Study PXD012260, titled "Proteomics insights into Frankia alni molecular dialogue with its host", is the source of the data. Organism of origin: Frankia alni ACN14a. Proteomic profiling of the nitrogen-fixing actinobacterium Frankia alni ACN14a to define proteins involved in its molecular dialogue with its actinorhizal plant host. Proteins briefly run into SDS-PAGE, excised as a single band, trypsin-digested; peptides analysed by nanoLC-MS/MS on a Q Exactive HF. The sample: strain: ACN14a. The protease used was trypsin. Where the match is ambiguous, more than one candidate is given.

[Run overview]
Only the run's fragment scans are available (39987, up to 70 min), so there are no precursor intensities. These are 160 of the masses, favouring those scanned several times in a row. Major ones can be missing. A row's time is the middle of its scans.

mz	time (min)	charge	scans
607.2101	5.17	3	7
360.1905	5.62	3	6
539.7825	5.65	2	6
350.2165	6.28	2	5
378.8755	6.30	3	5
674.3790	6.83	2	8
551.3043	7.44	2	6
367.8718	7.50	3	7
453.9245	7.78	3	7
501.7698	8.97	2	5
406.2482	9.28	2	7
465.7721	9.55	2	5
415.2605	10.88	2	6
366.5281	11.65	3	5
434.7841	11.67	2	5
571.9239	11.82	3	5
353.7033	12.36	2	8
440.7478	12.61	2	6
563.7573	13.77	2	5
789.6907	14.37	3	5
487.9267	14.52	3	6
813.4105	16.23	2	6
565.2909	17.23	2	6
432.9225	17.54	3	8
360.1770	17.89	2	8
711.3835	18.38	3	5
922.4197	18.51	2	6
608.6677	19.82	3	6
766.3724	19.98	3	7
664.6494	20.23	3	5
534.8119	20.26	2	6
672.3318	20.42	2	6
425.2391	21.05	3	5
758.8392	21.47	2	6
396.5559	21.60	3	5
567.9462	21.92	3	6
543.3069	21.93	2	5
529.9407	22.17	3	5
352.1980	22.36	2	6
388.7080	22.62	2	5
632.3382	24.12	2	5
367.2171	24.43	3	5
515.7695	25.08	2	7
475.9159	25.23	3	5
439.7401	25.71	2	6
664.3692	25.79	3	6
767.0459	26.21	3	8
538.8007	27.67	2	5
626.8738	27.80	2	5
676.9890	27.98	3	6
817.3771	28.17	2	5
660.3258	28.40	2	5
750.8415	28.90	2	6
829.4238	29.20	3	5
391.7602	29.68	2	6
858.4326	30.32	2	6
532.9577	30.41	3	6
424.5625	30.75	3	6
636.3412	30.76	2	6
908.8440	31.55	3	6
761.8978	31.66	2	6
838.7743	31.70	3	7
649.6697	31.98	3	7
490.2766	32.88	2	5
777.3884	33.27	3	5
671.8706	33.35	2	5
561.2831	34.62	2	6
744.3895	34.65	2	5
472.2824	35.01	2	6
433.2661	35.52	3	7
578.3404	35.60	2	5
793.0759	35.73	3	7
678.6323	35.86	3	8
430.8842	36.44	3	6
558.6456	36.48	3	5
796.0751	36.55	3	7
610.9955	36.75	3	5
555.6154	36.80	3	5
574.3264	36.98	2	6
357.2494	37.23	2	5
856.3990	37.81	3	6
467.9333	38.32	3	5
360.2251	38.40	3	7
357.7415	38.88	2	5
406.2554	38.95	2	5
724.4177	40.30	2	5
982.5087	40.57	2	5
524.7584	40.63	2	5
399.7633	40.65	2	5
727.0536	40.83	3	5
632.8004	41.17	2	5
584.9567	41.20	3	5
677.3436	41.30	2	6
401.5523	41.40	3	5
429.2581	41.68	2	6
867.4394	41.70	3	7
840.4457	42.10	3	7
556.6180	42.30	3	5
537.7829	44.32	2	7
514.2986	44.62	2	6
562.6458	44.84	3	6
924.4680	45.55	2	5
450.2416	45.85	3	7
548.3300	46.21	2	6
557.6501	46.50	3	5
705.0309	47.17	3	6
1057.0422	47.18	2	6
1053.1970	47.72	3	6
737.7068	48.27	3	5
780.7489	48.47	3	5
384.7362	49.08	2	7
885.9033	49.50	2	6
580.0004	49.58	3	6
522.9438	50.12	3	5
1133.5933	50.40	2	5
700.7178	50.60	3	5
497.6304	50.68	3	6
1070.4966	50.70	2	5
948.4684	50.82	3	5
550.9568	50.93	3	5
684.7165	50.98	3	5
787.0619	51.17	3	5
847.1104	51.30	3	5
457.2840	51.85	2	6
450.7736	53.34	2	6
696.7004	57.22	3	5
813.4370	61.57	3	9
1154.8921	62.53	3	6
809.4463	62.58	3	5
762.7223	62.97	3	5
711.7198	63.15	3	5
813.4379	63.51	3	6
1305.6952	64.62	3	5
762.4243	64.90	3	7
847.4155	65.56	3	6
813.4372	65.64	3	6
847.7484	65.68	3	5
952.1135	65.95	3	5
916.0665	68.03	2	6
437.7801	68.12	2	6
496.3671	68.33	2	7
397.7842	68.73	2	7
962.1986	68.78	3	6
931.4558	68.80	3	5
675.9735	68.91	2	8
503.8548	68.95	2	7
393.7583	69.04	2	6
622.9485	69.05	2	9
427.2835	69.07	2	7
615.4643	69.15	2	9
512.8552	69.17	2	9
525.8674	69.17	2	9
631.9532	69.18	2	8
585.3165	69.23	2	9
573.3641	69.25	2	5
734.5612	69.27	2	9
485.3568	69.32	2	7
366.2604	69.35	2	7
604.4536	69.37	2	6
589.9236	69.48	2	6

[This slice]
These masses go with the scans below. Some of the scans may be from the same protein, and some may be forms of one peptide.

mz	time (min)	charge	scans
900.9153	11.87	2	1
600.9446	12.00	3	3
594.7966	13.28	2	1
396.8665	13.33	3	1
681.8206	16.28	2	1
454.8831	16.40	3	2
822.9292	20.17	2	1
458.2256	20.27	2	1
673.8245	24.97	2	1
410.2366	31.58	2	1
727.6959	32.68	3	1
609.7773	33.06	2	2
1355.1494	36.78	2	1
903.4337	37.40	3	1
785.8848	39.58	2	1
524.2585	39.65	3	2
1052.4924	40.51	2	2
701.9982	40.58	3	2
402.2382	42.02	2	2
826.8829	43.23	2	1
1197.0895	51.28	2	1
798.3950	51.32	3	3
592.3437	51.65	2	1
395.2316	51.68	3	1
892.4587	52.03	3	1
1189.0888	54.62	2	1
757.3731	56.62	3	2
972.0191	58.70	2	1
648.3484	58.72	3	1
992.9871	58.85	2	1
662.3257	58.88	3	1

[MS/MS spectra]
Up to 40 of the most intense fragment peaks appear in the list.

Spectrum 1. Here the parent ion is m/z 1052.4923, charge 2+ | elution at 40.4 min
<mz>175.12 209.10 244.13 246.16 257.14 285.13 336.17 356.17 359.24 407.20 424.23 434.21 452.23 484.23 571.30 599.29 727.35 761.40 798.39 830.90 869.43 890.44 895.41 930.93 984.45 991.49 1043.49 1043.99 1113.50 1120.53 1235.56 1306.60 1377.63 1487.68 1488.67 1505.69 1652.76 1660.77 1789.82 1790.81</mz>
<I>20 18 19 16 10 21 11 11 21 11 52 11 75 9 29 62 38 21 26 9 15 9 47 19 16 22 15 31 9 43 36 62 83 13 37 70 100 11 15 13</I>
Best hit: SGVAHFQAADETEC[Carbamidomethyl]LELAR
Confidence in the match: high
Source protein: Propionyl-CoA carboxylase beta chain (PCCase) (Propanoyl-CoA:carbon dioxide ligase) (pcc, Q0RRE6)
Fragment matches: y1 = 175.12, int AH = 209.10, b3 = 244.13, y2 = 246.16, int HF-28 = 257.14, int HF = 285.13, int AHF = 356.17, y3 = 359.24, a5 = 424.23, b5-18 = 434.21, b5 = 452.23, int AHFQ = 484.23, a6 = 571.30, b6 = 599.29, b7 = 727.35, y6 = 761.40, b8 = 798.39, b9 = 869.43, y7 = 890.44, y15^2 = 895.41, y16^2 = 930.93, b10 = 984.45, y8 = 991.49, prec-18^2 = 1043.49, prec-17^2 = 1043.99, b11 = 1113.50, y9 = 1120.53, y10 = 1235.56, y11 = 1306.60, y12 = 1377.63, y13-18 = 1487.68, y13-17 = 1488.67, y13 = 1505.69, y14 = 1652.76, y15 = 1789.82

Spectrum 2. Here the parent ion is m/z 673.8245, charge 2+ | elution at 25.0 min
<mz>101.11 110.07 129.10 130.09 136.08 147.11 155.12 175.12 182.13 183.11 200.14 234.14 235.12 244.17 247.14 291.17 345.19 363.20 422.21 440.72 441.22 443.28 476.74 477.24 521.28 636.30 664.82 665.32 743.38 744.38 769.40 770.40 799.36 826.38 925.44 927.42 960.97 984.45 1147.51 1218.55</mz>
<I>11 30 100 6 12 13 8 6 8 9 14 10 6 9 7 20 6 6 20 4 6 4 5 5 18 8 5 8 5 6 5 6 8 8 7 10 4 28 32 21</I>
Best hit: KAYGGAYDVMGSK
Confidence in the match: high
Source protein: Propionyl-CoA carboxylase beta chain (PCCase) (Propanoyl-CoA:carbon dioxide ligase) (pcc, Q0RRE6)
Fragment matches: a1 = 101.11, y1-18 = 129.10, y1-17 = 130.09, immonium Y = 136.08, y1 = 147.11, b2-18 = 182.13, b2-17 = 183.11, b2 = 200.14, y2 = 234.14, y3 = 291.17, b3-18 = 345.19, b3 = 363.20, y4 = 422.21, b5 = 477.24, y5 = 521.28, y6 = 636.30, prec-18^2 = 664.82, y7 = 799.36, b8 = 826.38, b9 = 925.44, y9 = 927.42, y10 = 984.45, y11 = 1147.51, y12 = 1218.55

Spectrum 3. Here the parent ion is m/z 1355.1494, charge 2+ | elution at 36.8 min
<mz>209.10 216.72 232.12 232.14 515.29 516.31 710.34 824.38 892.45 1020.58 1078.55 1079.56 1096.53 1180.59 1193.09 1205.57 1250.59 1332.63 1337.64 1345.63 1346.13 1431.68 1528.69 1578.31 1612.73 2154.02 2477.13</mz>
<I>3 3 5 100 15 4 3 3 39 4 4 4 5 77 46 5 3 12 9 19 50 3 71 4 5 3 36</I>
Best hit: AHDFGVQANRPYGDGVVTGYGTVDGR via the M+1 peak
Confidence in the match: low
Source protein: Propionyl-CoA carboxylase beta chain (PCCase) (Propanoyl-CoA:carbon dioxide ligase) (pcc, Q0RRE6), if the peptide is right
Fragment matches: b2 = 209.10, y2 = 232.14, y8 = 824.38, b10 = 1096.53, y12 = 1180.59, y23^2 = 1193.09, y24^2 = 1250.59, prec-18^2 = 1345.63, prec-17^2 = 1346.13, b14 = 1528.69, y16 = 1612.73, b24 = 2477.13

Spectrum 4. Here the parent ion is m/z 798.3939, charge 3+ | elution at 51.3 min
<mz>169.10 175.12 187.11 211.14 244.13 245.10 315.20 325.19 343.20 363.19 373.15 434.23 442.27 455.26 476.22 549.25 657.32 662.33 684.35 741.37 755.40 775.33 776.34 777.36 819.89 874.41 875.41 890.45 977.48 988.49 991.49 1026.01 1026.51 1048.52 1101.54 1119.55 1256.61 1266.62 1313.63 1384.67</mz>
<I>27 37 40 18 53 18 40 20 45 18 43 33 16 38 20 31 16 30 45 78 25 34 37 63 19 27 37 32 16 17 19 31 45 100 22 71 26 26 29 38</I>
Best hit: SVGVVANQPM[Oxidation]QFAGTLDIDASEK
Confidence in the match: high
Source protein: Propionyl-CoA carboxylase beta chain (PCCase) (Propanoyl-CoA:carbon dioxide ligase) (pcc, Q0RRE6)
Fragment matches: b2-18 = 169.10, b2 = 187.11, b3 = 244.13, int PM[Oxidation] = 245.10, a4 = 315.20, b4-18 = 325.19, b4 = 343.20, y3 = 363.19, int QPM[Oxidation] = 373.15, y4 = 434.23, b5 = 442.27, y5 = 549.25, y6 = 662.33, b8 = 755.40, y7 = 777.36, y15^2 = 819.89, y16-17^2 = 875.41, y8 = 890.45, y9 = 991.49, y10 = 1048.52, y11-18 = 1101.54, y11 = 1119.55, b12-18 = 1256.61, y12 = 1266.62, b14-18 = 1384.67

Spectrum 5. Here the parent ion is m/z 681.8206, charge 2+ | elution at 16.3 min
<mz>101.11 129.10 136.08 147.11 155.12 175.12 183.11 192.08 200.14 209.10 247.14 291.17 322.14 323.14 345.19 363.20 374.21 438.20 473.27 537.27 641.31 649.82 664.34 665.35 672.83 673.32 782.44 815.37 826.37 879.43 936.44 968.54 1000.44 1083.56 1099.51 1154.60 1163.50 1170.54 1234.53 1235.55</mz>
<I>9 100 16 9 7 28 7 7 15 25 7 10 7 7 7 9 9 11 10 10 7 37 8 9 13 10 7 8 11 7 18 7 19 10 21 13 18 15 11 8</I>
Against scan 2, the neutral mass is about 15.99 Da heavier. The peaks in common include scan 2's b2, b3, b8, y1 and y3. Shifted by that mass: scan 2's y4 to 438.20, y5 to 537.27, y7 to 815.37, y10 to 1000.44, y11 to 1163.50.
Best hit: KAYGGAYDVM[Oxidation]GSK
Confidence in the match: high
Source protein: Propionyl-CoA carboxylase beta chain (PCCase) (Propanoyl-CoA:carbon dioxide ligase) (pcc, Q0RRE6)
Fragment matches: a1 = 101.11, y1-18 = 129.10, immonium Y = 136.08, y1 = 147.11, b2-17 = 183.11, b2 = 200.14, y3 = 291.17, b3-18 = 345.19, b3 = 363.20, y4-64 = 374.21, y4 = 438.20, y5-64 = 473.27, y5 = 537.27, prec-64^2 = 649.82, prec-17^2 = 673.32, y7 = 815.37, b8 = 826.37, y9-64 = 879.43, y10-64 = 936.44, y10 = 1000.44, y11-64 = 1099.51, y11 = 1163.50, y12-64 = 1170.54, y12 = 1234.53

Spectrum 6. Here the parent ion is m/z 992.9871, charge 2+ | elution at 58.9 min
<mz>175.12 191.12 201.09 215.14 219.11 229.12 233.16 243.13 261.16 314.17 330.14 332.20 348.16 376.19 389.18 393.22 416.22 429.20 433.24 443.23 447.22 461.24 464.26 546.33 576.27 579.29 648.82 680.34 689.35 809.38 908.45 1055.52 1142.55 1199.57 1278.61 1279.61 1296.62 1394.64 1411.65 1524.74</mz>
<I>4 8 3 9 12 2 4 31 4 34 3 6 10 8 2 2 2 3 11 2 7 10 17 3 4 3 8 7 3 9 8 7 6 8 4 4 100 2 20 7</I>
Best hit: IEAFLDPGSFVETDAFAR
Confidence in the match: high
Source protein: Propionyl-CoA carboxylase beta chain (PCCase) (Propanoyl-CoA:carbon dioxide ligase) (pcc, Q0RRE6)
Fragment matches: y1 = 175.12, int AF-28 = 191.12, int EA = 201.09, a2 = 215.14, int AF = 219.11, int LD = 229.12, int FL-28 = 233.16, b2 = 243.13, int FL = 261.16, b3 = 314.17, int EAF-18 = 330.14, int AFL = 332.20, int EAF = 348.16, int FLD = 376.19, int PGSF = 389.18, y3 = 393.22, a4 = 433.24, b4-18 = 443.23, int AFLD = 447.22, b4 = 461.24, y4 = 464.26, y5 = 579.29, y12^2 = 648.82, y6 = 680.34, b6 = 689.35, y7 = 809.38, y8 = 908.45, y9 = 1055.52, y10 = 1142.55, y11 = 1199.57, y12-18 = 1278.61, y12-18 iso1 = 1279.61, y12 = 1296.62, y13 = 1411.65, y14 = 1524.74

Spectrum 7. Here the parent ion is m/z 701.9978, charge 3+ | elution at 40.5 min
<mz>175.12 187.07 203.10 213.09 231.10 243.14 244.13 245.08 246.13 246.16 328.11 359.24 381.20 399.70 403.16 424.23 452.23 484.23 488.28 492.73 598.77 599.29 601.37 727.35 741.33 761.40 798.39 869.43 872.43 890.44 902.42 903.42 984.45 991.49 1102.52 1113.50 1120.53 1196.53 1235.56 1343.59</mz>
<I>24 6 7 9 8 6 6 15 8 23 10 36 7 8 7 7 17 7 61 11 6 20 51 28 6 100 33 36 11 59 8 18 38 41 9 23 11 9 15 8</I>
The same neutral mass as scan 1, in a different charge state and at about the same time. The peaks in common include that scan's y1, y2, y3, y6, y7, y8, y9 and y10.
Best hit: SGVAHFQAADETEC[Carbamidomethyl]LELAR
Confidence in the match: high
Source protein: Propionyl-CoA carboxylase beta chain (PCCase) (Propanoyl-CoA:carbon dioxide ligase) (pcc, Q0RRE6)
Fragment matches: y1 = 175.12, int AD = 187.07, int ET-28 = 203.10, int ET-18 = 213.09, int ET = 231.10, int LE = 243.14, b3 = 244.13, int DE = 245.08, y2 = 246.16, y3 = 359.24, y6^2 = 381.20, b8^2 = 399.70, int EC[Carbamidomethyl]L = 403.16, a5 = 424.23, b5 = 452.23, y4 = 488.28, b10^2 = 492.73, b12-18^2 = 598.77, b6 = 599.29, y5 = 601.37, b7 = 727.35, y6 = 761.40, b8 = 798.39, b9 = 869.43, y7-18 = 872.43, y7 = 890.44, b10 = 984.45, y8 = 991.49, y9-18 = 1102.52, b11 = 1113.50, y9 = 1120.53, b12-18 = 1196.53, y10 = 1235.56, b13 = 1343.59

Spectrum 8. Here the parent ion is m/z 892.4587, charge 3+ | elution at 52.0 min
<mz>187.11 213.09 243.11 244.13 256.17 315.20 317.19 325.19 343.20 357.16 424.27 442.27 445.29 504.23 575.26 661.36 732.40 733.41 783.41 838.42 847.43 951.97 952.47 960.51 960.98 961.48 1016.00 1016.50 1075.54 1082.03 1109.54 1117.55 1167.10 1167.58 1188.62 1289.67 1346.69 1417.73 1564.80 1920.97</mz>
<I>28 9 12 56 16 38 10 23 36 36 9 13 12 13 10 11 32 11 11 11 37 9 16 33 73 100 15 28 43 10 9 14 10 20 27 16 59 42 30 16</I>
Relative to scan 4, the neutral mass is about 282.19 Da heavier. Recurring here: that scan's b2, b3, b4 and b5. Shifted by that mass, divided by the ion's charge: that scan's y15^2 to 960.98 (y18^2 here).
Best hit: SVGVVANQPMQFAGTLDIDASEKAAR
Confidence in the match: fairly high
Source protein: Propionyl-CoA carboxylase beta chain (PCCase) (Propanoyl-CoA:carbon dioxide ligase) (pcc, Q0RRE6)
Fragment matches: b2 = 187.11, int NQ = 243.11, b3 = 244.13, int VGV = 256.17, a4 = 315.20, y3 = 317.19, b4-18 = 325.19, b4 = 343.20, int QPM = 357.16, b5 = 442.27, y4 = 445.29, int PMQF = 504.23, int PMQFA = 575.26, y6 = 661.36, y7 = 732.40, y16-17^2 = 838.42, y8 = 847.43, y18-18^2 = 951.97, y18-17^2 = 952.47, y9 = 960.51, y18^2 = 960.98, y18^2 iso1 = 961.48, y19-18^2 = 1016.00, y19-17^2 = 1016.50, y10 = 1075.54, y20^2 = 1082.03, y21^2 = 1117.55, y11 = 1188.62, y12 = 1289.67, y13 = 1346.69, y14 = 1417.73, y15 = 1564.80, y18 = 1920.97

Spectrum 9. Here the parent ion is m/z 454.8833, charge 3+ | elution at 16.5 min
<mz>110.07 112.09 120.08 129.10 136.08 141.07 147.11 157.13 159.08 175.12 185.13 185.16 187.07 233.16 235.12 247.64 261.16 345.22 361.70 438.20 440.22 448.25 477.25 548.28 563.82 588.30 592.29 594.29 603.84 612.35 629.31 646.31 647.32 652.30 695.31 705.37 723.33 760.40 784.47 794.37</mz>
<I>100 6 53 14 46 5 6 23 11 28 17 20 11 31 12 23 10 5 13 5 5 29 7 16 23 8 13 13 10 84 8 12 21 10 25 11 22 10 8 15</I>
Relative to scan 2, the neutral mass is about 15.99 Da heavier. The peaks in common include that scan's b5 and y1. Shifted by that mass: scan 2's y4 to 438.20, y6 to 652.30.
Best hit: KAYGGAYDVM[Oxidation]GSK
Confidence in the match: fairly high
Source protein: Propionyl-CoA carboxylase beta chain (PCCase) (Propanoyl-CoA:carbon dioxide ligase) (pcc, Q0RRE6)
Fragment matches: y1-18 = 129.10, immonium Y = 136.08, y1 = 147.11, y4 = 438.20, b5 = 477.25, b6 = 548.28, y6-64 = 588.30, y6 = 652.30

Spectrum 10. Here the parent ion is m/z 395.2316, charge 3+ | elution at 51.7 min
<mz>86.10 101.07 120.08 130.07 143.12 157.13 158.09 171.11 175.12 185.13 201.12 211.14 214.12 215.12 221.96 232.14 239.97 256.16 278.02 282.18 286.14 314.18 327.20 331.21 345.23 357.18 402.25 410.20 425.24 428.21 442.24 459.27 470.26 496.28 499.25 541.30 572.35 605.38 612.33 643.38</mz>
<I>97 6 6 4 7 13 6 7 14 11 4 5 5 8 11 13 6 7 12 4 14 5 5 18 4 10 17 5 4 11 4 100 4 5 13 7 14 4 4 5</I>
Best hit: LGDIAAAIGAVGR
Confidence in the match: high
Source protein: Methionine aminopeptidase (map, Q0RJD0)
Fragment matches: immonium L/I = 86.10, a2 = 143.12, int IA-28 = 157.13, y1-17 = 158.09, b2 = 171.11, y1 = 175.12, int IA = 185.13, int AAA = 214.12, y2-17 = 215.12, y2 = 232.14, int IAA = 256.16, b3 = 286.14, y3-17 = 314.18, int IAAA = 327.20, y3 = 331.21, int GDIA = 357.18, y4 = 402.25, y5-17 = 442.24, y5 = 459.27, b5 = 470.26, b6 = 541.30, y6 = 572.35, b7 = 612.33, y7 = 643.38

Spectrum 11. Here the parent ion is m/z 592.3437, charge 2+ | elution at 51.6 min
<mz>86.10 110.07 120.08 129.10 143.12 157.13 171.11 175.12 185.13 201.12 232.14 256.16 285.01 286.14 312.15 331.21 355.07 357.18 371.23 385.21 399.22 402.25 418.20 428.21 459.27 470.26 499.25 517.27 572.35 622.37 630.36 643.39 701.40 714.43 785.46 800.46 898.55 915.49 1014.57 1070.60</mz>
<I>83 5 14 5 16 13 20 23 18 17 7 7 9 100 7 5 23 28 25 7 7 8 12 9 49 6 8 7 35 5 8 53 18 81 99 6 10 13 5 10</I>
Same neutral mass as scan 10, in a different charge state and at about the same time. Shared peaks include that scan's b5, y1, y2, y3, y4, y5, y6 and y7.
Best hit: LGDIAAAIGAVGR
Confidence in the match: high
Source protein: Methionine aminopeptidase (map, Q0RJD0)
Fragment matches: immonium L/I = 86.10, a2 = 143.12, int IA-28 = 157.13, b2 = 171.11, y1 = 175.12, int IA = 185.13, y2 = 232.14, int IAA = 256.16, b3 = 286.14, y3 = 331.21, int GDIA = 357.18, a4 = 371.23, b4 = 399.22, y4 = 402.25, y5 = 459.27, b5 = 470.26, y6 = 572.35, y7 = 643.39, y8 = 714.43, y9 = 785.46, y10 = 898.55, y12 = 1070.60

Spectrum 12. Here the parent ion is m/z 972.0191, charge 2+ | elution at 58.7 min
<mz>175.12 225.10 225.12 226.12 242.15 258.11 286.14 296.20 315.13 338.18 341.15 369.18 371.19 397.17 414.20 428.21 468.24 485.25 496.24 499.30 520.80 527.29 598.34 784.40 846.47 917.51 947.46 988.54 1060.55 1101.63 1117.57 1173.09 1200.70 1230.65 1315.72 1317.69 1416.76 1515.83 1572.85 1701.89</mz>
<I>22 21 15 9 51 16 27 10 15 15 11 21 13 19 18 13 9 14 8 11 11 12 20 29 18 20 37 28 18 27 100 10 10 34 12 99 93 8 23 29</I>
Best hit: IQEGVVSLGLYGEIFYR
Confidence in the match: high
Source protein: Propionyl-CoA carboxylase beta chain (PCCase) (Propanoyl-CoA:carbon dioxide ligase) (pcc, Q0RRE6)
Fragment matches: y1 = 175.12, b2-17 = 225.12, b2 = 242.15, int QE = 258.11, int EGV = 286.14, int QEG = 315.13, y2 = 338.18, b3 = 371.19, int QEGV = 414.20, b4 = 428.21, y3 = 485.25, y4 = 598.34, y6 = 784.40, y7 = 947.46, y8 = 1060.55, y9 = 1117.57, y10 = 1230.65, y11 = 1317.69, y12 = 1416.76, y13 = 1515.83, y14 = 1572.85, y15 = 1701.89

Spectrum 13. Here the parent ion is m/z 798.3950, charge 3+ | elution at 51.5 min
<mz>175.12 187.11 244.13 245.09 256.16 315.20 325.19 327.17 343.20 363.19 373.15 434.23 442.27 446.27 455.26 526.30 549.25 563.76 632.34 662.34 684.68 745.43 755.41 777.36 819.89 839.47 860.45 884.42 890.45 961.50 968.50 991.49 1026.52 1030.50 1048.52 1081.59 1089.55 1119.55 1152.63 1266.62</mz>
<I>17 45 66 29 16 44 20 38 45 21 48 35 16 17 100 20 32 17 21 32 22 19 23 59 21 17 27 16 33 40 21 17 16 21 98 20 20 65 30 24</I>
The same precursor as scan 4 and at about the same time. The peaks in common include that scan's y6, y7, y8, y9, y10, y11, y12 and y15^2.
Best hit: SVGVVANQPM[Oxidation]QFAGTLDIDASEK
Confidence in the match: high
Source protein: Propionyl-CoA carboxylase beta chain (PCCase) (Propanoyl-CoA:carbon dioxide ligase) (pcc, Q0RRE6)
Fragment matches: b2 = 187.11, b3 = 244.13, int PM[Oxidation] = 245.09, int VGV = 256.16, a4 = 315.20, b4-18 = 325.19, b4 = 343.20, y3 = 363.19, int QPM[Oxidation] = 373.15, y4 = 434.23, b5 = 442.27, y5 = 549.25, y6 = 662.34, b8 = 755.41, y7 = 777.36, y15^2 = 819.89, y8 = 890.45, y9 = 991.49, y10-18 = 1030.50, y10 = 1048.52, y11 = 1119.55, y12 = 1266.62

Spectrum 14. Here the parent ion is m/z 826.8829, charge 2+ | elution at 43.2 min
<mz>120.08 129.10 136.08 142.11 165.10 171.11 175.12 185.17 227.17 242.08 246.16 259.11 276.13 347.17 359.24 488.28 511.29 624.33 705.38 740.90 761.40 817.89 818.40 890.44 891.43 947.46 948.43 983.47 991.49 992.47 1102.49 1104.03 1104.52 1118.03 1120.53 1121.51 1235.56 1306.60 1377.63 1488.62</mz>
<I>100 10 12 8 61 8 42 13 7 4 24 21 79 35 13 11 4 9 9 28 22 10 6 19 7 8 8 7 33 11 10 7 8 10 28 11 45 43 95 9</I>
Relative to scan 1, this peptide measures about 451.22 Da lighter. Recurring here: that scan's y3, y6, y7, y8, y9, y10, y11 and y12. Moved by the same mass: scan 1's b7 to 276.13 (b2 here), b8 to 347.17 (b3 here).
Best hit: FQAADETEC[Carbamidomethyl]LELAR
Confidence in the match: high
Source protein: Propionyl-CoA carboxylase beta chain (PCCase) (Propanoyl-CoA:carbon dioxide ligase) (pcc, Q0RRE6)
Fragment matches: immonium F = 120.08, y1 = 175.12, y2 = 246.16, b2-17 = 259.11, b2 = 276.13, b3 = 347.17, y3 = 359.24, y6 = 761.40, y7 = 890.44, y8 = 991.49, y9 = 1120.53, y10 = 1235.56, y11 = 1306.60, y12 = 1377.63

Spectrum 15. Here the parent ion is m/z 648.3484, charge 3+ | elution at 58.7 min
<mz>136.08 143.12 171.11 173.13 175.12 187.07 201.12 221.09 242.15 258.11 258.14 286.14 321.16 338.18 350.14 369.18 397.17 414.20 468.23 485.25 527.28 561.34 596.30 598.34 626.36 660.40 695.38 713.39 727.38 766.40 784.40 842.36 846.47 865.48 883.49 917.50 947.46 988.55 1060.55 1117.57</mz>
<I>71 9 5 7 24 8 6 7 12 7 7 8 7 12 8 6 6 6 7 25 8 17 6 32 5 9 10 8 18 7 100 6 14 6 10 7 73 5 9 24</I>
Same neutral mass as scan 12, at another charge and at about the same time. Recurring here: scan 12's y1, y2, y3, y4, y6, y7, y8 and y9.
Best hit: IQEGVVSLGLYGEIFYR
Confidence in the match: high
Source protein: Propionyl-CoA carboxylase beta chain (PCCase) (Propanoyl-CoA:carbon dioxide ligase) (pcc, Q0RRE6)
Fragment matches: immonium Y = 136.08, int LG-28 = 143.12, int LG = 171.11, int SL-28 = 173.13, y1 = 175.12, int EG = 187.07, int SL = 201.12, int YG = 221.09, b2 = 242.15, int QE = 258.11, int SLG = 258.14, int EGV = 286.14, y2-17 = 321.16, y2 = 338.18, int YGE = 350.14, int QEGV = 414.20, y3-17 = 468.23, y3 = 485.25, b5 = 527.28, y4 = 598.34, b6 = 626.36, b7-18 = 695.38, b7 = 713.39, y5 = 727.38, y6-18 = 766.40, y6 = 784.40, b9-18 = 865.48, b9 = 883.49, y7 = 947.46, y8 = 1060.55, y9 = 1117.57
Likely co-fragmented peptide: GPADWTDVLAAGEVTTALR (3+, m/z 648.33): y5 = 561.34, y6 = 660.40, y8 = 846.47, y9 = 917.50, y10 = 988.55

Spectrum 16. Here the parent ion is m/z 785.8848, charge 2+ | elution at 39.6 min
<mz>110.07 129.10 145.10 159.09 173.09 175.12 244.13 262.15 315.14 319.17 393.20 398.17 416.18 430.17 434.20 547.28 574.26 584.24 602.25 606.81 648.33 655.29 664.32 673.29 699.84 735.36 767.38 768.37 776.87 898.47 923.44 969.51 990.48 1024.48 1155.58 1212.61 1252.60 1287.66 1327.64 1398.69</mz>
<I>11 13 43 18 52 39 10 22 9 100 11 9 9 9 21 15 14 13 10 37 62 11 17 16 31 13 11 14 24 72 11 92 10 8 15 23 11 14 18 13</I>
Best hit: TAADGWALHTIDGSR
Confidence in the match: high
Source protein: Methionine aminopeptidase (map, Q0RJD0)
Fragment matches: immonium H = 110.07, a2 = 145.10, immonium W = 159.09, b2 = 173.09, y1 = 175.12, b3 = 244.13, y2 = 262.15, y3 = 319.17, y7^2 = 393.20, b5-18 = 398.17, b5 = 416.18, int ADGW = 430.17, y4 = 434.20, y5 = 547.28, a6 = 574.26, b6-18 = 584.24, b6 = 602.25, y11^2 = 606.81, y6 = 648.33, y12^2 = 664.32, b7 = 673.29, y13^2 = 699.84, y14^2 = 735.36, y7-18 = 767.38, b8-18 = 768.37, prec-18^2 = 776.87, y8 = 898.47, b9 = 923.44, y9 = 969.51, b10 = 1024.48, y10 = 1155.58, y11 = 1212.61, b12 = 1252.60, y12 = 1327.64, y13 = 1398.69

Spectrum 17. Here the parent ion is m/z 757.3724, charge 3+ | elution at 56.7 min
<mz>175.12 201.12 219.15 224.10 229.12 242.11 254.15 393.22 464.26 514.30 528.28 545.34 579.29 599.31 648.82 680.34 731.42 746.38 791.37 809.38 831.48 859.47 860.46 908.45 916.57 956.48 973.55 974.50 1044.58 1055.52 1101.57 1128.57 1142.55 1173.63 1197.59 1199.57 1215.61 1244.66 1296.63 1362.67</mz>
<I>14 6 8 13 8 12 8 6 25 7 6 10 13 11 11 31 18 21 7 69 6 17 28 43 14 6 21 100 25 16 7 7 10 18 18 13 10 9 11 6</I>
Against scan 6, this peptide measures about 285.14 Da heavier. Recurring here: scan 6's y6, y7, y8, y9, y10, y11, y12 and y12^2. Shifted by that mass: scan 6's b2 to 528.28 (b4 here), b3 to 599.31 (b5 here), b4 to 746.38 (b6 here), b6 to 974.50 (b8 here).
Best hit: ERIEAFLDPGSFVETDAFAR
Confidence in the match: high
Source protein: Propionyl-CoA carboxylase beta chain (PCCase) (Propanoyl-CoA:carbon dioxide ligase) (pcc, Q0RRE6)
Fragment matches: y1 = 175.12, int LD-28 = 201.12, int PGS-18 = 224.10, int LD = 229.12, int PGS = 242.11, y3 = 393.22, y4 = 464.26, b4 = 528.28, y5 = 579.29, b5 = 599.31, y12^2 = 648.82, y6 = 680.34, b6 = 746.38, y7-18 = 791.37, y7 = 809.38, a7 = 831.48, b7 = 859.47, y8 = 908.45, b8-18 = 956.48, b8 = 974.50, y9 = 1055.52, b10 = 1128.57, y10 = 1142.55, b11-18 = 1197.59, y11 = 1199.57, b11 = 1215.61, y12 = 1296.63, b12 = 1362.67

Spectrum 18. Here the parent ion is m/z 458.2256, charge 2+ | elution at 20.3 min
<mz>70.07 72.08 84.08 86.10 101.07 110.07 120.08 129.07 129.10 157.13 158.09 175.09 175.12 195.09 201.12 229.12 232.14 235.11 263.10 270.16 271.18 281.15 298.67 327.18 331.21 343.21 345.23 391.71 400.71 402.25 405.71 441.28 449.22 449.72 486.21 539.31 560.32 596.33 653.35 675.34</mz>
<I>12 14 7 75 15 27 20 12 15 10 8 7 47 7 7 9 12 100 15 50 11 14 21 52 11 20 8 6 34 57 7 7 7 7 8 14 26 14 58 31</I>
Best hit: DFGGHGIGR
Confidence in the match: high
Source protein: Methionine aminopeptidase (map, Q0RJD0)
Fragment matches: immonium L/I = 86.10, immonium H = 110.07, immonium F = 120.08, y1-17 = 158.09, y1 = 175.12, int GH = 195.09, y2 = 232.14, a2 = 235.11, b2 = 263.10, y5^2 = 270.16, y6^2 = 298.67, y7^2 = 327.18, y3 = 345.23, y8^2 = 400.71, y4 = 402.25, prec-18^2 = 449.22, prec-17^2 = 449.72, y5 = 539.31, y6 = 596.33, y7 = 653.35

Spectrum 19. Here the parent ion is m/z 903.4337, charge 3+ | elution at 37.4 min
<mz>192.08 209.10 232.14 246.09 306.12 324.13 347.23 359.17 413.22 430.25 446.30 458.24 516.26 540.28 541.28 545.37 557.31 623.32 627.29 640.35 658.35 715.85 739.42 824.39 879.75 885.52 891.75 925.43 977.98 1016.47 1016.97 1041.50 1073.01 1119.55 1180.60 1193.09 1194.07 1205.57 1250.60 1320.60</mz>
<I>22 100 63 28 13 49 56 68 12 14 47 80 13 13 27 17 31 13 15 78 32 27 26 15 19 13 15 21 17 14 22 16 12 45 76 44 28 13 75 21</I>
Best hit: AHDFGVQANRPYGDGVVTGYGTVDGR
Confidence in the match: fairly high
Source protein: Propionyl-CoA carboxylase beta chain (PCCase) (Propanoyl-CoA:carbon dioxide ligase) (pcc, Q0RRE6)
Fragment matches: b2 = 209.10, y2 = 232.14, b3-18 = 306.12, b3 = 324.13, b6 = 627.29, y8 = 824.39, y25^3 = 879.75, y9 = 925.43, y20^2 = 1041.50, y22^2 = 1119.55, y12 = 1180.60, y23^2 = 1193.09, y24^2 = 1250.60

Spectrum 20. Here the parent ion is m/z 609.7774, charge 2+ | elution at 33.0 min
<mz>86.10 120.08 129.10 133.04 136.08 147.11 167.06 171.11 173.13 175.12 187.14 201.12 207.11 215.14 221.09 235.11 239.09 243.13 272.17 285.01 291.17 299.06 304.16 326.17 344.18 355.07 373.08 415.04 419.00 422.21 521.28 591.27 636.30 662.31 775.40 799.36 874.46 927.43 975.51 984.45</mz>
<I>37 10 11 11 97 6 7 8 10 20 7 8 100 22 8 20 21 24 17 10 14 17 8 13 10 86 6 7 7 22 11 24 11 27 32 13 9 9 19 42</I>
Against scan 2, the neutral mass is about 128.09 Da lighter. The peaks in common include that scan's y1, y3, y4, y5, y6, y7, y9 and y10. Shifted by that mass: scan 2's b3 to 235.11 (b2 here).
Best hit: AYGGAYDVMGSK
Confidence in the match: high
Source protein: Propionyl-CoA carboxylase beta chain (PCCase) (Propanoyl-CoA:carbon dioxide ligase) (pcc, Q0RRE6)
Fragment matches: y1-18 = 129.10, immonium Y = 136.08, y1 = 147.11, a2 = 207.11, b2 = 235.11, y3 = 291.17, y4 = 422.21, y5 = 521.28, y6 = 636.30, y7 = 799.36, y9 = 927.43, y10 = 984.45

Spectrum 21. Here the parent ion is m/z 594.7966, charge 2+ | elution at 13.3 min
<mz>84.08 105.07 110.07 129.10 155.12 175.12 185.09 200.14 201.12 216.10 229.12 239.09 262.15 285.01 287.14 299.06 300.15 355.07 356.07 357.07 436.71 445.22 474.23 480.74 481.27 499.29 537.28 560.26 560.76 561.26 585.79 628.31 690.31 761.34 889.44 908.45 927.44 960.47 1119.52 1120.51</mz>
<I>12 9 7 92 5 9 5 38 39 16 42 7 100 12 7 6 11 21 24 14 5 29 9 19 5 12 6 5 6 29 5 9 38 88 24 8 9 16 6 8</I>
Best hit: DLAKAESPDSR
Confidence in the match: high
Source protein: Propionyl-CoA carboxylase beta chain (PCCase) (Propanoyl-CoA:carbon dioxide ligase) (pcc, Q0RRE6)
Fragment matches: immonium K-17 = 84.08, y1 = 175.12, int SP = 185.09, int AK = 200.14, a2 = 201.12, b2 = 229.12, y2 = 262.15, b3 = 300.15, y8-17^2 = 436.71, y8^2 = 445.22, y4 = 474.23, y9^2 = 480.74, b5 = 499.29, y10^2 = 537.28, y5 = 561.26, prec-18^2 = 585.79, y6 = 690.31, y7 = 761.34, y8 = 889.44, b9 = 927.44, y9 = 960.47

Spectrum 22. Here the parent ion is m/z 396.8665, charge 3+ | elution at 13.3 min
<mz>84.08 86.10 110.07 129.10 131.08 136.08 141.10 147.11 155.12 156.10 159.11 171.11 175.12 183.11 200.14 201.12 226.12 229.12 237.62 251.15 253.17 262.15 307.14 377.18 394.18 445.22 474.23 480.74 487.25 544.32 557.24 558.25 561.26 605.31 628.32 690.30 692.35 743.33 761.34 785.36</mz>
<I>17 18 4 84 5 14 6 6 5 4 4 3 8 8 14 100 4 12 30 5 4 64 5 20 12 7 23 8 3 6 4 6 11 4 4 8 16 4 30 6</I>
The same neutral mass as scan 21, at another charge and at about the same time. Shared peaks include scan 21's y1, y2, y4, y5, y6, y7, y8^2 and y9^2.
Best hit: DLAKAESPDSR
Confidence in the match: high
Source protein: Propionyl-CoA carboxylase beta chain (PCCase) (Propanoyl-CoA:carbon dioxide ligase) (pcc, Q0RRE6)
Fragment matches: immonium K-17 = 84.08, immonium L/I = 86.10, y1 = 175.12, int AK = 200.14, a2 = 201.12, b2 = 229.12, y4^2 = 237.62, y2 = 262.15, y3 = 377.18, y8^2 = 445.22, y4 = 474.23, y9^2 = 480.74, y5 = 561.26, b6 = 628.32, y6 = 690.30, y7-18 = 743.33, y7 = 761.34

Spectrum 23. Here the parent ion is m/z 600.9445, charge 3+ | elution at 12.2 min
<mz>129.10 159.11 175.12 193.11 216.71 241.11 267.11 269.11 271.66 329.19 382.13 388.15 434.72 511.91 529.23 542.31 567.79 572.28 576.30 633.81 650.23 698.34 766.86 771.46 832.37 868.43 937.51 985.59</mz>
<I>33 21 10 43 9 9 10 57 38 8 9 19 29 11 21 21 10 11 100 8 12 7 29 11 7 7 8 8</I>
Best hit: HMHEDPSVPNDGRPGR
Confidence in the match: high
Source protein: Methionine aminopeptidase (map, Q0RJD0)
Fragment matches: y1 = 175.12, a2 = 241.11, int HE = 267.11, b2 = 269.11, y5^2 = 271.66, y3 = 329.19, int HED = 382.13, b3-18 = 388.15, y8^2 = 434.72, y5 = 542.31, y11-17^2 = 567.79, y11^2 = 576.30, y12^2 = 633.81, b5 = 650.23, y13^2 = 698.34, y14^2 = 766.86, y15^2 = 832.37, y8 = 868.43

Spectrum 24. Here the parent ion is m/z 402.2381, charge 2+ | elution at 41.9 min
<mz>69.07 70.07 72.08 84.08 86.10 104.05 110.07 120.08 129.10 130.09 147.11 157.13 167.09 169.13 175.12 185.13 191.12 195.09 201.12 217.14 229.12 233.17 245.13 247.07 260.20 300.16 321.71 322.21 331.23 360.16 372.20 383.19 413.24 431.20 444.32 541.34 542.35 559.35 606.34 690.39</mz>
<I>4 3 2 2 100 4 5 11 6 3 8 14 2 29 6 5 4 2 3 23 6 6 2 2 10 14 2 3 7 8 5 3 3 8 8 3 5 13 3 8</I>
Best hit: IMDLALK
Confidence in the match: high
Source protein: Propionyl-CoA carboxylase beta chain (PCCase) (Propanoyl-CoA:carbon dioxide ligase) (pcc, Q0RRE6)
Fragment matches: immonium K-17 = 84.08, immonium L/I = 86.10, immonium M = 104.05, y1-18 = 129.10, y1-17 = 130.09, y1 = 147.11, int LA-28 = 157.13, int LA = 185.13, int DL-28 = 201.12, a2 = 217.14, int DL = 229.12, b2 = 245.13, int MD = 247.07, y2 = 260.20, int DLA = 300.16, y3 = 331.23, b3 = 360.16, int DLAL = 413.24, int MDLA = 431.20, y4 = 444.32, y5 = 559.35, y6 = 690.39

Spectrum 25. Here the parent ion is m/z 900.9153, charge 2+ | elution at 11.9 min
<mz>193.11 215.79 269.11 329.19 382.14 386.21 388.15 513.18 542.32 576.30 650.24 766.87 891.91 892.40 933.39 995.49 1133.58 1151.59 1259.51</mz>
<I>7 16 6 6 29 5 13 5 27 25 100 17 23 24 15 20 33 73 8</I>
Same neutral mass as scan 23, in a different charge state and at about the same time. Recurring here: scan 23's b2, b5, y3, y5, y11^2 and y14^2.
Best hit: HMHEDPSVPNDGRPGR
Confidence in the match: fairly high
Source protein: Methionine aminopeptidase (map, Q0RJD0)
Fragment matches: b2 = 269.11, y3 = 329.19, int HED = 382.14, b3-18 = 388.15, int MHED = 513.18, y5 = 542.32, y11^2 = 576.30, b5 = 650.24, y14^2 = 766.87, prec-18^2 = 891.91, prec-17^2 = 892.40, b8 = 933.39, y11-18 = 1133.58, y11 = 1151.59, b11 = 1259.51

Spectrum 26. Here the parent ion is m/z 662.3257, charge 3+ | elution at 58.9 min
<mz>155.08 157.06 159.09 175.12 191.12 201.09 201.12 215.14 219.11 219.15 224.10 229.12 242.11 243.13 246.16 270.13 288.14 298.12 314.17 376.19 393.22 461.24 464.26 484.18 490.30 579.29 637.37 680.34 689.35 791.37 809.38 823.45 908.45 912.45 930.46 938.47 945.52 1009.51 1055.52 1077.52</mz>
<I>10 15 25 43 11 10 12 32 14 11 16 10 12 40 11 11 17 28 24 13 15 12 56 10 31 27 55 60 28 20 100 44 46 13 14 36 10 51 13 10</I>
Same neutral mass as scan 6, in a different charge state and at about the same time. The peaks in common include scan 6's y1, y3, y4, y5, y6, y7, y8 and y9.
Best hit: IEAFLDPGSFVETDAFAR
Confidence in the match: high
Source protein: Propionyl-CoA carboxylase beta chain (PCCase) (Propanoyl-CoA:carbon dioxide ligase) (pcc, Q0RRE6)
Fragment matches: int PG = 155.08, y1 = 175.12, int AF-28 = 191.12, int EA = 201.09, int LD-28 = 201.12, a2 = 215.14, int AF = 219.11, int PGS-18 = 224.10, int LD = 229.12, int PGS = 242.11, b2 = 243.13, y2 = 246.16, b3 = 314.17, y3 = 393.22, b4 = 461.24, y4 = 464.26, y5 = 579.29, y6 = 680.34, b6 = 689.35, y7-18 = 791.37, y7 = 809.38, y8 = 908.45, b9-18 = 912.45, b9 = 930.46, y9 = 1055.52, b10 = 1077.52
Likely co-fragmented peptide: EWADWFTLTR (2+, m/z 662.82): y4 = 490.30, y5 = 637.37, y6 = 823.45, y7 = 938.47, y8 = 1009.51

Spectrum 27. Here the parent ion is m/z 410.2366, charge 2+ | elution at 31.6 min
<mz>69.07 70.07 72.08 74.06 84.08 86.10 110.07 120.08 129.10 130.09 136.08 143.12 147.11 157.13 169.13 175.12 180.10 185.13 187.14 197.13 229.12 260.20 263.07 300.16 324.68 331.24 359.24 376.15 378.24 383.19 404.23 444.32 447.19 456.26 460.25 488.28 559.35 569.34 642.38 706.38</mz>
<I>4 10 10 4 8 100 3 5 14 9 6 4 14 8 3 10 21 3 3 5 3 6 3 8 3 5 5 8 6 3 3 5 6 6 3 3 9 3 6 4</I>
Against scan 24, this peptide measures about 16.00 Da heavier. The peaks in common include that scan's y1, y2, y3, y4 and y5. Shifted by that mass: scan 24's b3 to 376.15, y6 to 706.38.
Best hit: IM[Oxidation]DLALK
Confidence in the match: high
Source protein: Propionyl-CoA carboxylase beta chain (PCCase) (Propanoyl-CoA:carbon dioxide ligase) (pcc, Q0RRE6)
Fragment matches: immonium K-17 = 84.08, immonium L/I = 86.10, y1-18 = 129.10, y1-17 = 130.09, y1 = 147.11, int LA-28 = 157.13, int LA = 185.13, b2-64 = 197.13, int DL = 229.12, y2 = 260.20, int M[Oxidation]D = 263.07, int DLA = 300.16, y3 = 331.24, b3 = 376.15, prec-64^2 = 378.24, y4 = 444.32, int M[Oxidation]DLA = 447.19, y5 = 559.35, y6-64 = 642.38, y6 = 706.38
Likely co-fragmented peptide: GRELIATELAR (3+, m/z 410.24): y1 = 175.12, y3 = 359.24, b4 = 456.26, y4 = 488.28, b5 = 569.34

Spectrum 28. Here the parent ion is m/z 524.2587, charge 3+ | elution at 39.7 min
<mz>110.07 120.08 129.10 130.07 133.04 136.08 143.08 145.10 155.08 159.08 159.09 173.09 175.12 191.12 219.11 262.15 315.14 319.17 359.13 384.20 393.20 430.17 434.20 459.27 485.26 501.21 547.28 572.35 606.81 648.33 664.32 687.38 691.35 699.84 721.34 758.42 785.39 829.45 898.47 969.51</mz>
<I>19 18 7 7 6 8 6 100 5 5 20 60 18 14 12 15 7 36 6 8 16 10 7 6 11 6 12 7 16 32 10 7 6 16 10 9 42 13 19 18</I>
Same neutral mass as scan 16, at another charge and at about the same time. The peaks in common include that scan's y5, y6, y7^2, y8, y9, y11^2, y12^2 and y13^2.
Best hit: TAADGWALHTIDGSR
Confidence in the match: high
Source protein: Methionine aminopeptidase (map, Q0RJD0)
Fragment matches: immonium H = 110.07, int AA = 143.08, a2 = 145.10, b2-18 = 155.08, immonium W = 159.09, b2 = 173.09, y1 = 175.12, y2 = 262.15, int GWA = 315.14, y3 = 319.17, y7^2 = 393.20, int ADGW = 430.17, y4 = 434.20, y9^2 = 485.26, y5 = 547.28, y11^2 = 606.81, y6 = 648.33, y12^2 = 664.32, y13^2 = 699.84, y7 = 785.39, y8 = 898.47, y9 = 969.51
Likely co-fragmented peptide: AFAADLAAAAR (2+, m/z 524.28): b2 = 219.11, y5 = 459.27, y6 = 572.35, y7 = 687.38, y8 = 758.42, y9 = 829.45

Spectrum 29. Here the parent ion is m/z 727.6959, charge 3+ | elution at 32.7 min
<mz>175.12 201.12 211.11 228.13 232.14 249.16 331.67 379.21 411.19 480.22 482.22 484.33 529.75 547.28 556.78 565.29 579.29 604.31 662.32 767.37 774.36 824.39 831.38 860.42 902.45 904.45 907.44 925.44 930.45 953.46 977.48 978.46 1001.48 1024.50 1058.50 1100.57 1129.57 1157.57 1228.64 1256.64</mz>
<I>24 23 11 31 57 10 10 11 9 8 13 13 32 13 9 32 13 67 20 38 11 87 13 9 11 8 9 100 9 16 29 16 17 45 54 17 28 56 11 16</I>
Compared with scan 19, the neutral mass is about 527.21 Da lighter. The peaks in common include that scan's y2, y8 and y9.
Best hit: VQANRPYGDGVVTGYGTVDGR
Confidence in the match: high
Source protein: Propionyl-CoA carboxylase beta chain (PCCase) (Propanoyl-CoA:carbon dioxide ligase) (pcc, Q0RRE6)
Fragment matches: y1 = 175.12, int VT = 201.12, b2-17 = 211.11, b2 = 228.13, y2 = 232.14, b10^2 = 529.75, y5 = 547.28, b11^2 = 579.29, y6 = 604.31, y7 = 767.37, y8 = 824.39, y9 = 925.44, y19^2 = 977.48, b9 = 1001.48, y10 = 1024.50, b10 = 1058.50, a11 = 1129.57, b11 = 1157.57, a12 = 1228.64, b12 = 1256.64

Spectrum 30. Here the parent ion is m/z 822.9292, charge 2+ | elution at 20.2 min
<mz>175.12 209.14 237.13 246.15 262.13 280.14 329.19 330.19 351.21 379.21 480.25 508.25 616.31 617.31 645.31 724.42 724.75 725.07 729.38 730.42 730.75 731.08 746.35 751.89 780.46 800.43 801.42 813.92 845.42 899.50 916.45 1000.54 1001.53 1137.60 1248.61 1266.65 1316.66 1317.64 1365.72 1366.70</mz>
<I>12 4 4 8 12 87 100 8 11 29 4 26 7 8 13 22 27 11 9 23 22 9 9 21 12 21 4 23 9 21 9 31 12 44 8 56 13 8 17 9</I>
Best hit: AAHVEHTVAITADGPR
Confidence in the match: high
Source protein: Methionine aminopeptidase (map, Q0RJD0)
Fragment matches: y1 = 175.12, int HV-28 = 209.14, int HV = 237.13, b3-18 = 262.13, b3 = 280.14, y3 = 329.19, b4 = 379.21, a5 = 480.25, b5 = 508.25, y6 = 616.31, b6 = 645.31, y7 = 729.38, b7 = 746.35, y14^2 = 751.89, y8 = 800.43, prec-18^2 = 813.92, b8 = 845.42, y9 = 899.50, b9 = 916.45, y10 = 1000.54, y11 = 1137.60, y12-18 = 1248.61, y12 = 1266.65, b13 = 1316.66, y13 = 1365.72

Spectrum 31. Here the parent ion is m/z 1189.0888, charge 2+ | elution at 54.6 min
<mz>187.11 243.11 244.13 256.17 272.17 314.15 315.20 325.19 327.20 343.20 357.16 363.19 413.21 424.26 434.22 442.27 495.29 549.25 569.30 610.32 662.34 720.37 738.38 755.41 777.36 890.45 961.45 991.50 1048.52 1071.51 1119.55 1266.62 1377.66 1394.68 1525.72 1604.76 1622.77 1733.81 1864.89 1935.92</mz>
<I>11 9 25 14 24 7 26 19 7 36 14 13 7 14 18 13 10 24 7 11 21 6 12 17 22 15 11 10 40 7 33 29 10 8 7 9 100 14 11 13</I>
Relative to scan 4, the neutral mass is about 16.00 Da lighter. Recurring here: that scan's y5, y6, y7, y8, y9, y10, y11 and y12.
Best hit: SVGVVANQPMQFAGTLDIDASEK
Confidence in the match: high
Source protein: Propionyl-CoA carboxylase beta chain (PCCase) (Propanoyl-CoA:carbon dioxide ligase) (pcc, Q0RRE6)
Fragment matches: b2 = 187.11, int NQ = 243.11, b3 = 244.13, int VGV = 256.17, int ANQ = 314.15, a4 = 315.20, b4-18 = 325.19, int GVVA = 327.20, b4 = 343.20, int QPM = 357.16, y3 = 363.19, int VANQ = 413.21, b5-18 = 424.26, y4 = 434.22, b5 = 442.27, b6-18 = 495.29, y5 = 549.25, b7-17 = 610.32, y6 = 662.34, b8-17 = 738.38, b8 = 755.41, y7 = 777.36, y8 = 890.45, y9 = 991.50, y10 = 1048.52, y11 = 1119.55, y12 = 1266.62, y13-17 = 1377.66, y13 = 1394.68, y14 = 1525.72, y15-18 = 1604.76, y15 = 1622.77, y16-17 = 1733.81, y17 = 1864.89, y18 = 1935.92

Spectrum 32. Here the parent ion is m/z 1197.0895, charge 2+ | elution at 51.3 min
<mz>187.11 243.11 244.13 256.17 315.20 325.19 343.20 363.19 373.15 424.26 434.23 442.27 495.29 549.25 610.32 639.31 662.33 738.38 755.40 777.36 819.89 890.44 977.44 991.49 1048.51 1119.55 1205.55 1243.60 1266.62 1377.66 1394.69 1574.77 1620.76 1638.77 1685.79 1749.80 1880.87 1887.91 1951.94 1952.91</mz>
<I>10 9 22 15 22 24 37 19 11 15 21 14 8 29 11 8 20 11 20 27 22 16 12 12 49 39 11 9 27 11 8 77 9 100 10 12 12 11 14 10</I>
The same neutral mass as scan 13, in a different charge state and at about the same time. Shared peaks include that scan's y6, y7, y8, y9, y10, y11, y12 and y15^2.
Best hit: SVGVVANQPM[Oxidation]QFAGTLDIDASEK
Confidence in the match: high
Source protein: Propionyl-CoA carboxylase beta chain (PCCase) (Propanoyl-CoA:carbon dioxide ligase) (pcc, Q0RRE6)
Fragment matches: b2 = 187.11, int NQ = 243.11, b3 = 244.13, int VGV = 256.17, a4 = 315.20, b4-18 = 325.19, b4 = 343.20, y3 = 363.19, int QPM[Oxidation] = 373.15, b5-18 = 424.26, y4 = 434.23, b5 = 442.27, b6-18 = 495.29, y5 = 549.25, b7-17 = 610.32, y6 = 662.33, b8-17 = 738.38, b8 = 755.40, y7 = 777.36, y15^2 = 819.89, y8 = 890.44, y9 = 991.49, y10 = 1048.51, y11 = 1119.55, y12 = 1266.62, y13-17 = 1377.66, y13 = 1394.69, y15-64 = 1574.77, y15-18 = 1620.76, y15 = 1638.77, y16-17 = 1749.80, y17 = 1880.87, y18-64 = 1887.91

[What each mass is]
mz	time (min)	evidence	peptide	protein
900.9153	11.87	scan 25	HMHEDPSVPNDGRPGR	map
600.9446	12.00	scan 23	HMHEDPSVPNDGRPGR	map
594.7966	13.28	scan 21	DLAKAESPDSR	pcc
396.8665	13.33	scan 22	DLAKAESPDSR	pcc
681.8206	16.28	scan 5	KAYGGAYDVM[Oxidation]GSK	pcc
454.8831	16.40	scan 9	KAYGGAYDVM[Oxidation]GSK	pcc
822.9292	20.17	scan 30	AAHVEHTVAITADGPR	map
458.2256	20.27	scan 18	DFGGHGIGR	map
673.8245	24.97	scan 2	KAYGGAYDVMGSK	pcc
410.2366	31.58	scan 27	IM[Oxidation]DLALK	pcc
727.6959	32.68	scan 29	VQANRPYGDGVVTGYGTVDGR	pcc
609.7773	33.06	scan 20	AYGGAYDVMGSK	pcc
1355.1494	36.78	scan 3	AHDFGVQANRPYGDGVVTGYGTVDGR via the M+1 peak (uncertain)	pcc, if the peptide is right
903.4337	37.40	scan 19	AHDFGVQANRPYGDGVVTGYGTVDGR	pcc
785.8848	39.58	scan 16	TAADGWALHTIDGSR	map
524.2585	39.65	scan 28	TAADGWALHTIDGSR	map
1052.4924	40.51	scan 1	SGVAHFQAADETEC[Carbamidomethyl]LELAR	pcc
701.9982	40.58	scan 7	SGVAHFQAADETEC[Carbamidomethyl]LELAR	pcc
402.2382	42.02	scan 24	IMDLALK	pcc
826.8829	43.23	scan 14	FQAADETEC[Carbamidomethyl]LELAR	pcc
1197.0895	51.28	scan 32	SVGVVANQPM[Oxidation]QFAGTLDIDASEK	pcc
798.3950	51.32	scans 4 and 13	SVGVVANQPM[Oxidation]QFAGTLDIDASEK	pcc
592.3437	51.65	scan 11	LGDIAAAIGAVGR	map
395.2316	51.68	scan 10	LGDIAAAIGAVGR	map
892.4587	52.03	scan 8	SVGVVANQPMQFAGTLDIDASEKAAR	pcc
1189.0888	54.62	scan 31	SVGVVANQPMQFAGTLDIDASEK	pcc
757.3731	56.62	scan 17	ERIEAFLDPGSFVETDAFAR	pcc
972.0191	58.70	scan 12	IQEGVVSLGLYGEIFYR	pcc
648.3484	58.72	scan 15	IQEGVVSLGLYGEIFYR	pcc
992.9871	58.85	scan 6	IEAFLDPGSFVETDAFAR	pcc
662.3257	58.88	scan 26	IEAFLDPGSFVETDAFAR	pcc

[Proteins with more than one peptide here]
- Scans 1, 2, 4, 5, 6, 7, 8, 9, 12, 13, 14, 15, 17, 19, 20, 21, 22, 24, 26, 27, 29, 31 and 32: 13 peptides of Propionyl-CoA carboxylase beta chain (PCCase) (Propanoyl-CoA:carbon dioxide ligase) (pcc, Q0RRE6). These scans cover residues 5-24, 27-52, 79-85, 101-117, 189-207, 287-312, 369-381 and 412-422 of its 483 residues. Scan 3 may belong here too.
- Scans 10, 11, 16, 18, 23, 25, 28 and 30: 5 peptides of Methionine aminopeptidase (map, Q0RJD0). These scans cover residues 148-160, 169-193 and 219-249 of its 265 residues.